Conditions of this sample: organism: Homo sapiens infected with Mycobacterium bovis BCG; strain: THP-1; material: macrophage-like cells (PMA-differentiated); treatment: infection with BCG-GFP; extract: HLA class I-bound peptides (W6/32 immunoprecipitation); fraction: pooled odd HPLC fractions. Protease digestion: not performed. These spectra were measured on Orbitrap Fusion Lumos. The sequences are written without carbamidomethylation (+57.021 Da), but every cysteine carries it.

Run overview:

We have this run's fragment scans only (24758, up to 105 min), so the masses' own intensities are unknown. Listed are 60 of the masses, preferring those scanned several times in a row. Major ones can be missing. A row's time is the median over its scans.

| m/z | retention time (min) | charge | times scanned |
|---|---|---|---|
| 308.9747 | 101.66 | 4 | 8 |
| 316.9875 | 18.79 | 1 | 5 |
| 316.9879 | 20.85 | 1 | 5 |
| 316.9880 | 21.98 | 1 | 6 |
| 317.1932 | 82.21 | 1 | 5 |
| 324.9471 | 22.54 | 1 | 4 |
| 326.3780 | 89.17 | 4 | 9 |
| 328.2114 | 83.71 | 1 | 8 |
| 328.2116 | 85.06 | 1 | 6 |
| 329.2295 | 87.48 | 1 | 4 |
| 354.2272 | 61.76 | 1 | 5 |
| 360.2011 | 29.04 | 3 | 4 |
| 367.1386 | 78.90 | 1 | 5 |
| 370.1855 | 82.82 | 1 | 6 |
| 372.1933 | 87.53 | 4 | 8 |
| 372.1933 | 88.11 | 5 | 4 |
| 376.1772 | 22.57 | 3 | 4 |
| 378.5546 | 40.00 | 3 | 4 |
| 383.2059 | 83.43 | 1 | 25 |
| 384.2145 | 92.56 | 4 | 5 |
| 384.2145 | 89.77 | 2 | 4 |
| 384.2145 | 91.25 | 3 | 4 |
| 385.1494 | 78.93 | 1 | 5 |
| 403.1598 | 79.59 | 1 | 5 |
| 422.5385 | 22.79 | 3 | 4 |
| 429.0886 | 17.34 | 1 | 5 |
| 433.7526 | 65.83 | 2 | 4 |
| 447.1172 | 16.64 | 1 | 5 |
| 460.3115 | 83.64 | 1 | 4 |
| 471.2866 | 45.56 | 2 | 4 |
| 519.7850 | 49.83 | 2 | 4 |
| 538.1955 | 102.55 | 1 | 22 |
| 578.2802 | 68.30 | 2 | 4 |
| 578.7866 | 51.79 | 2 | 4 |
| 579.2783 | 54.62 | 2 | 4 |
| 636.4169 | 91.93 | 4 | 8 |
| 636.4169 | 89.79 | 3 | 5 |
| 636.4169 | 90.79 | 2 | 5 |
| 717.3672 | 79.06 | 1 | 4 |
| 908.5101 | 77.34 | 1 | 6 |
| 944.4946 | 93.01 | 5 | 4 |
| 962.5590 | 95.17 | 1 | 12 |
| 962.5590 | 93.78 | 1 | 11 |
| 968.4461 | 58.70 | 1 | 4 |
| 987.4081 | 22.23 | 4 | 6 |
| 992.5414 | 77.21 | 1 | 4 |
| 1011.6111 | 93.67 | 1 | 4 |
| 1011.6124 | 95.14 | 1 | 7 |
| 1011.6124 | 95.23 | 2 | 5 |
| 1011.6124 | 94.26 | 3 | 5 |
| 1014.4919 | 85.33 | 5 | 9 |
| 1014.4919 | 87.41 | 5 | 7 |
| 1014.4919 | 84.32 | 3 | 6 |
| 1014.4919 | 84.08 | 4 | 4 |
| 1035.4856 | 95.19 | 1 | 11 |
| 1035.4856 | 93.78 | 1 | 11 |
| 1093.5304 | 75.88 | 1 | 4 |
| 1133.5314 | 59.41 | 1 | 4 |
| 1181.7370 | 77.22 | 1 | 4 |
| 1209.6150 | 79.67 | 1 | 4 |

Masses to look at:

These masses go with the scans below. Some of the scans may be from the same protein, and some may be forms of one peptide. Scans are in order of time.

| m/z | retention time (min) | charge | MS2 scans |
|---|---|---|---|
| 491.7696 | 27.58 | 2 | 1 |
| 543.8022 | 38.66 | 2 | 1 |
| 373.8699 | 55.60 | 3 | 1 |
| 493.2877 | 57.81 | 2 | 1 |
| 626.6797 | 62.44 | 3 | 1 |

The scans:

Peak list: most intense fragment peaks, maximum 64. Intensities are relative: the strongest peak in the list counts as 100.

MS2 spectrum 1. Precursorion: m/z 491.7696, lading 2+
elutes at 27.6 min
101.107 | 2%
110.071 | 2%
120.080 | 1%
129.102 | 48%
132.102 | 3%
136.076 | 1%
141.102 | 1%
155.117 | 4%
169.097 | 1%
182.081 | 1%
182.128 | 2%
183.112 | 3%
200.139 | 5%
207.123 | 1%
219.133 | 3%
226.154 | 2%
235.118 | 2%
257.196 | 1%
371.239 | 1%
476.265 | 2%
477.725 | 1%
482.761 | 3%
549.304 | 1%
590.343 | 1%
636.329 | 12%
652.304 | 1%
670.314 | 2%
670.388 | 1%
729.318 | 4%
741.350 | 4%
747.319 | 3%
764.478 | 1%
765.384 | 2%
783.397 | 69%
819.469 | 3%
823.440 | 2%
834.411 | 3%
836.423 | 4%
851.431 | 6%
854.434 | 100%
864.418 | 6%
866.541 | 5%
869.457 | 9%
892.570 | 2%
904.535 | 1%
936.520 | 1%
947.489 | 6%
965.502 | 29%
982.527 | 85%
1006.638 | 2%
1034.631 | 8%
Peptide: KAFSRSSSL [99%]
Protein: Zinc finger protein 805 (ZNF805, Q5CZA5, Homo sapiens) (or a close relative)
Fragment matches:
101.107 | 2% "a(1)"
110.071 | 2% "?"
120.080 | 1% "immonium F"
129.102 | 48% "?"
132.102 | 3% "y(1)"
136.076 | 1% "?"
141.102 | 1% "?"
155.117 | 4% "?"
169.097 | 1% "?"
182.081 | 1% "?"
182.128 | 2% "b(2)-H2O"
183.112 | 3% "b(2)-NH3"
200.139 | 5% "b(2)"
207.123 | 1% "?"
219.133 | 3% "y(2)"
226.154 | 2% "?"
235.118 | 2% "?"
257.196 | 1% "?"
371.239 | 1% "?"
476.265 | 2% "?"
477.725 | 1% "?"
482.761 | 3% "precursor-H2O++"
549.304 | 1% "?"
590.343 | 1% "b(5)"
636.329 | 12% "y(6)"
652.304 | 1% "?"
670.314 | 2% "?"
670.388 | 1% "?"
729.318 | 4% "?"
741.350 | 4% "?"
747.319 | 3% "?"
764.478 | 1% "?"
765.384 | 2% "y(7)-H2O"
783.397 | 69% "y(7)"
819.469 | 3% "?"
823.440 | 2% "a(8)"
834.411 | 3% "b(8)-NH3"
836.423 | 4% "y(8)-H2O"
851.431 | 6% "b(8)"
854.434 | 100% "y(8)"
864.418 | 6% "?"
866.541 | 5% "?"
869.457 | 9% "?"
892.570 | 2% "?"
904.535 | 1% "?"
936.520 | 1% "?"
947.489 | 6% "?"
965.502 | 29% "?"
982.527 | 85% "precursor"
1006.638 | 2% "?"
1034.631 | 8% "?"

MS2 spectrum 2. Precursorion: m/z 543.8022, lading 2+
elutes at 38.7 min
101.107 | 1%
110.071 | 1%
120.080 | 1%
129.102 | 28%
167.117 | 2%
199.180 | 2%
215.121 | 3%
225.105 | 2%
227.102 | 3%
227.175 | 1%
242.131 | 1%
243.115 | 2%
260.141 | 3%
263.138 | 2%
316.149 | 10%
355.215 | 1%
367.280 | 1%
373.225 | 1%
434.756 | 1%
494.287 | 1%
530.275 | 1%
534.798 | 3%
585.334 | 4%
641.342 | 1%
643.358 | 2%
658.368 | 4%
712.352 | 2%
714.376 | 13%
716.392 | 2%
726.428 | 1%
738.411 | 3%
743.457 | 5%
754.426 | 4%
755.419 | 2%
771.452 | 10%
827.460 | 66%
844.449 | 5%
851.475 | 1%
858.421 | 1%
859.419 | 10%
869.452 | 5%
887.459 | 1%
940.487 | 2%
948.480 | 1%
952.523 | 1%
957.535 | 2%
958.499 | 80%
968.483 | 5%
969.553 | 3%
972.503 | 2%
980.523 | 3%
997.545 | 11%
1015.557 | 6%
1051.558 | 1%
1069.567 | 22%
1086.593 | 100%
Peptide: KMLERIPEA [99%]
Protein: Ninein (NIN, Q8N4C6, Homo sapiens)
Fragment matches:
101.107 | 1% "a(1)"
110.071 | 1% "?"
120.080 | 1% "?"
129.102 | 28% "?"
167.117 | 2% "?"
199.180 | 2% "?"
215.121 | 3% "?"
225.105 | 2% "?"
227.102 | 3% "int PE"
227.175 | 1% "?"
242.131 | 1% "b(2)-H2O"
243.115 | 2% "b(2)-NH3"
260.141 | 3% "b(2)"
263.138 | 2% "?"
316.149 | 10% "y(3)"
355.215 | 1% "b(3)-H2O"
367.280 | 1% "?"
373.225 | 1% "b(3)"
434.756 | 1% "b(7)++"
494.287 | 1% "?"
530.275 | 1% "int MLER"
534.798 | 3% "precursor-H2O++"
585.334 | 4% "y(5)"
641.342 | 1% "b(5)-NH3"
643.358 | 2% "?"
658.368 | 4% "b(5)"
712.352 | 2% "?"
714.376 | 13% "y(6)"
716.392 | 2% "?"
726.428 | 1% "?"
738.411 | 3% "?"
743.457 | 5% "a(6)"
754.426 | 4% "b(6)-NH3"
755.419 | 2% "?"
771.452 | 10% "b(6)"
827.460 | 66% "y(7)"
844.449 | 5% "?"
851.475 | 1% "b(7)-NH3"
858.421 | 1% "?"
859.419 | 10% "?"
869.452 | 5% "?"
887.459 | 1% "?"
940.487 | 2% "y(8)-H2O"
948.480 | 1% "?"
952.523 | 1% "?"
957.535 | 2% "?"
958.499 | 80% "y(8)"
968.483 | 5% "?"
969.553 | 3% "a(8)"
972.503 | 2% "?"
980.523 | 3% "b(8)-NH3"
997.545 | 11% "b(8)"
1015.557 | 6% "?"
1051.558 | 1% "?"
1069.567 | 22% "?"
1086.593 | 100% "precursor"

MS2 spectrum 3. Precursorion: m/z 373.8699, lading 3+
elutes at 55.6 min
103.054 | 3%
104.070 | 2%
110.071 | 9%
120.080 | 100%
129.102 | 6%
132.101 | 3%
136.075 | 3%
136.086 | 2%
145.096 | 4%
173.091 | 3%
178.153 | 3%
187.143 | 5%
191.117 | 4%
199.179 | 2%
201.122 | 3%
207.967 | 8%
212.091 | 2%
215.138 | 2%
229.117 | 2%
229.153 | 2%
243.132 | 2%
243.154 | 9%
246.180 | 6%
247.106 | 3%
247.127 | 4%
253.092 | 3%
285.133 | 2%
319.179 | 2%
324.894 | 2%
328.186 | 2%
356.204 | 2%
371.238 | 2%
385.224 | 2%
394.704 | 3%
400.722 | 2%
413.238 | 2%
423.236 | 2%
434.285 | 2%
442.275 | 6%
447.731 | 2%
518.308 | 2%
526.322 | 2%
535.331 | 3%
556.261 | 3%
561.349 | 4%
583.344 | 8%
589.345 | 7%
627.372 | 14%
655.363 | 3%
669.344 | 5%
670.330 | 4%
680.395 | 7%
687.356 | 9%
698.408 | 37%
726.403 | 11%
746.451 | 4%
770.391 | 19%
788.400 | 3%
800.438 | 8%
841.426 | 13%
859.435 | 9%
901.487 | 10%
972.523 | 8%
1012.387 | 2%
Peptide: FATIRFHDL [99%]
Protein: Signal transducer and activator of transcription 1-alpha/beta (STAT1, P42224, Homo sapiens)
Fragment matches:
103.054 | 3% "?"
104.070 | 2% "?"
110.071 | 9% "immonium H"
120.080 | 100% "immonium F"
129.102 | 6% "?"
132.101 | 3% "y(1)"
136.075 | 3% "?"
136.086 | 2% "?"
145.096 | 4% "int AT-CO"
173.091 | 3% "int AT"
178.153 | 3% "?"
187.143 | 5% "int TI-CO"
191.117 | 4% "a(2)"
199.179 | 2% "?"
201.122 | 3% "?"
207.967 | 8% "?"
212.091 | 2% "?"
215.138 | 2% "int TI"
229.117 | 2% "y(2)-H2O"
229.153 | 2% "?"
243.132 | 2% "?"
243.154 | 9% "?"
246.180 | 6% "?"
247.106 | 3% "?"
247.127 | 4% "y(2)"
253.092 | 3% "int HD"
285.133 | 2% "int FH"
319.179 | 2% "?"
324.894 | 2% "?"
328.186 | 2% "?"
356.204 | 2% "?"
371.238 | 2% "int TIR"
385.224 | 2% "?"
394.704 | 3% "?"
400.722 | 2% "y(6)++"
413.238 | 2% "?"
423.236 | 2% "?"
434.285 | 2% "?"
442.275 | 6% "int ATIR"
447.731 | 2% "?"
518.308 | 2% "int TIRF"
526.322 | 2% "?"
535.331 | 3% "?"
556.261 | 3% "int RFHD"
561.349 | 4% "a(5)"
583.344 | 8% "?"
589.345 | 7% "b(5)"
627.372 | 14% "?"
655.363 | 3% "?"
669.344 | 5% "y(5)-H2O"
670.330 | 4% "y(5)-NH3"
680.395 | 7% "?"
687.356 | 9% "y(5)"
698.408 | 37% "?"
726.403 | 11% "?"
746.451 | 4% "?"
770.391 | 19% "?"
788.400 | 3% "?"
800.438 | 8% "y(6)"
841.426 | 13% "?"
859.435 | 9% "?"
901.487 | 10% "y(7)"
972.523 | 8% "y(8)"
1012.387 | 2% "?"

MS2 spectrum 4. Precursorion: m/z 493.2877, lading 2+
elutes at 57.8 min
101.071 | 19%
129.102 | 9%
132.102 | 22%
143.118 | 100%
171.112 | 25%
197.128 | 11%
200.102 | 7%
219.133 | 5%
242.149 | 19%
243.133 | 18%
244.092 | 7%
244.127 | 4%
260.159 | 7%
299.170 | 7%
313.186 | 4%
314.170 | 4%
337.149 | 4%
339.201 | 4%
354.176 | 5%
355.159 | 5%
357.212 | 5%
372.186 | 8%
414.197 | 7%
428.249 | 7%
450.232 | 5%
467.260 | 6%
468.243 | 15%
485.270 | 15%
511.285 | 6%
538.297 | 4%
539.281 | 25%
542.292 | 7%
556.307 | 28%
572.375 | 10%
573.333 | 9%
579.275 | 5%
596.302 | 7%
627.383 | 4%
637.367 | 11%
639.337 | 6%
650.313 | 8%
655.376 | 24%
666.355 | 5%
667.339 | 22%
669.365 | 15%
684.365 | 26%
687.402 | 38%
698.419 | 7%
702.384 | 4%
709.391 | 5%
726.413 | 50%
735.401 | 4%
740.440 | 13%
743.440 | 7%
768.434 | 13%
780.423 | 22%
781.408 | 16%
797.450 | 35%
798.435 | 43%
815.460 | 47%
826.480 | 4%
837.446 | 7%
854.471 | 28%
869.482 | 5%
Peptide: GLQDKLAQI [99%]
Protein: Hepatocyte growth factor-regulated tyrosine kinase substrate (HGS, O14964, Homo sapiens)
Fragment matches:
101.071 | 19% "immonium Q"
129.102 | 9% "?"
132.102 | 22% "y(1)"
143.118 | 100% "a(2)"
171.112 | 25% "b(2)"
197.128 | 11% "?"
200.102 | 7% "int AQ"
219.133 | 5% "?"
242.149 | 19% "y(2)-H2O"
243.133 | 18% "y(2)-NH3"
244.092 | 7% "int QD"
244.127 | 4% "int DK"
260.159 | 7% "y(2)"
299.170 | 7% "b(3)"
313.186 | 4% "y(3)-H2O"
314.170 | 4% "y(3)-NH3"
337.149 | 4% "?"
339.201 | 4% "?"
354.176 | 5% "?"
355.159 | 5% "?"
357.212 | 5% "int DKL"
372.186 | 8% "int QDK"
414.197 | 7% "b(4)"
428.249 | 7% "int DKLA"
450.232 | 5% "?"
467.260 | 6% "?"
468.243 | 15% "?"
485.270 | 15% "int LQDK"
511.285 | 6% "?"
538.297 | 4% "?"
539.281 | 25% "?"
542.292 | 7% "b(5)"
556.307 | 28% "?"
572.375 | 10% "y(5)"
573.333 | 9% "?"
579.275 | 5% "?"
596.302 | 7% "?"
627.383 | 4% "a(6)"
637.367 | 11% "b(6)-H2O"
639.337 | 6% "?"
650.313 | 8% "?"
655.376 | 24% "b(6)"
666.355 | 5% "?"
667.339 | 22% "?"
669.365 | 15% "?"
684.365 | 26% "?"
687.402 | 38% "y(6)"
698.419 | 7% "a(7)"
702.384 | 4% "?"
709.391 | 5% "b(7)-NH3"
726.413 | 50% "b(7)"
735.401 | 4% "?"
740.440 | 13% "?"
743.440 | 7% "?"
768.434 | 13% "?"
780.423 | 22% "?"
781.408 | 16% "?"
797.450 | 35% "y(7)-H2O"
798.435 | 43% "y(7)-NH3"
815.460 | 47% "y(7)"
826.480 | 4% "a(8)"
837.446 | 7% "b(8)-NH3"
854.471 | 28% "b(8)"
869.482 | 5% "?"

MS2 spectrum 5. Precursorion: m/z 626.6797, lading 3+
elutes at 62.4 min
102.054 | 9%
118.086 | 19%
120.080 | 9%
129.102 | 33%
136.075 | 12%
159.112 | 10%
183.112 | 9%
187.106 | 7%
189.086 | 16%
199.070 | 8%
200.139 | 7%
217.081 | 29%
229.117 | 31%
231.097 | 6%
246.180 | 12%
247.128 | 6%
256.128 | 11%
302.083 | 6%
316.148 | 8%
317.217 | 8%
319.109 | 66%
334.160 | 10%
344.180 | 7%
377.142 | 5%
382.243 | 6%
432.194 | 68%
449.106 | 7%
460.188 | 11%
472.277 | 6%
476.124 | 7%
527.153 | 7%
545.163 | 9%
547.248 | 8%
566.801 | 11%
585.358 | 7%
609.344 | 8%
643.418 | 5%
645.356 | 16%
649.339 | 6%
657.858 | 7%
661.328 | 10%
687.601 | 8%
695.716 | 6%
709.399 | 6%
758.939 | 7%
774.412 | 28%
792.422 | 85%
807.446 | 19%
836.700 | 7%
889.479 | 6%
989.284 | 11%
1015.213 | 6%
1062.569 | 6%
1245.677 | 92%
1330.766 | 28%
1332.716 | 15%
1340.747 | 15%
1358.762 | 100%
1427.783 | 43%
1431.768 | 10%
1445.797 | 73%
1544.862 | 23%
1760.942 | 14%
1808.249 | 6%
Peptide: GPKGTGYIKTELISVSEV [99%]
Protein: Signal transducer and activator of transcription 1-alpha/beta (STAT1, P42224, Homo sapiens)
Fragment matches:
102.054 | 9% "immonium E"
118.086 | 19% "y(1)"
120.080 | 9% "?"
129.102 | 33% "?"
136.075 | 12% "immonium Y"
159.112 | 10% "int SV-CO"
183.112 | 9% "?"
187.106 | 7% "int SV"
189.086 | 16% "int SE-CO"
199.070 | 8% "int SE-H2O"
200.139 | 7% "?"
217.081 | 29% "int SE"
229.117 | 31% "y(2)-H2O"
231.097 | 6% "int TE"
246.180 | 12% "?"
247.128 | 6% "y(2)"
256.128 | 11% "?"
302.083 | 6% "?"
316.148 | 8% "y(3)-H2O"
317.217 | 8% "?"
319.109 | 66% "?"
334.160 | 10% "y(3)"
344.180 | 7% "int TEL"
377.142 | 5% "?"
382.243 | 6% "?"
432.194 | 68% "?"
449.106 | 7% "?"
460.188 | 11% "?"
472.277 | 6% "int IKTE"
476.124 | 7% "?"
527.153 | 7% "?"
545.163 | 9% "?"
547.248 | 8% "?"
566.801 | 11% "b(11)++"
585.358 | 7% "?"
609.344 | 8% "?"
643.418 | 5% "?"
645.356 | 16% "?"
649.339 | 6% "?"
657.858 | 7% "?"
661.328 | 10% "b(7)"
687.601 | 8% "?"
695.716 | 6% "?"
709.399 | 6% "?"
758.939 | 7% "?"
774.412 | 28% "b(8)"
792.422 | 85% "?"
807.446 | 19% "b(16)-H2O++"
836.700 | 7% "?"
889.479 | 6% "?"
989.284 | 11% "?"
1015.213 | 6% "?"
1062.569 | 6% "?"
1245.677 | 92% "b(12)"
1330.766 | 28% "a(13)"
1332.716 | 15% "?"
1340.747 | 15% "b(13)-H2O"
1358.762 | 100% "b(13)"
1427.783 | 43% "b(14)-H2O"
1431.768 | 10% "?"
1445.797 | 73% "b(14)"
1544.862 | 23% "b(15)"
1760.942 | 14% "b(17)"
1808.249 | 6% "?"

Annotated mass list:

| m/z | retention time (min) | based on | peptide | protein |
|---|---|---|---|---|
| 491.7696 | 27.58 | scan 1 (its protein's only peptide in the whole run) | KAFSRSSSL | ZNF805 (or a close relative) (rests on one peptide) |
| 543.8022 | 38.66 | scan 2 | KMLERIPEA | NIN |
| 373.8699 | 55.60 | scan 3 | FATIRFHDL | STAT1 |
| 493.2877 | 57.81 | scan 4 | GLQDKLAQI | HGS |
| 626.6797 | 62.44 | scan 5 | GPKGTGYIKTELISVSEV | STAT1 |

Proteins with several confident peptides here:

- Scans 3 and 5: 2 peptides of Signal transducer and activator of transcription 1-alpha/beta (STAT1, P42224, Homo sapiens). These scans cover residues 52-60 and 695-712 of its 750 residues.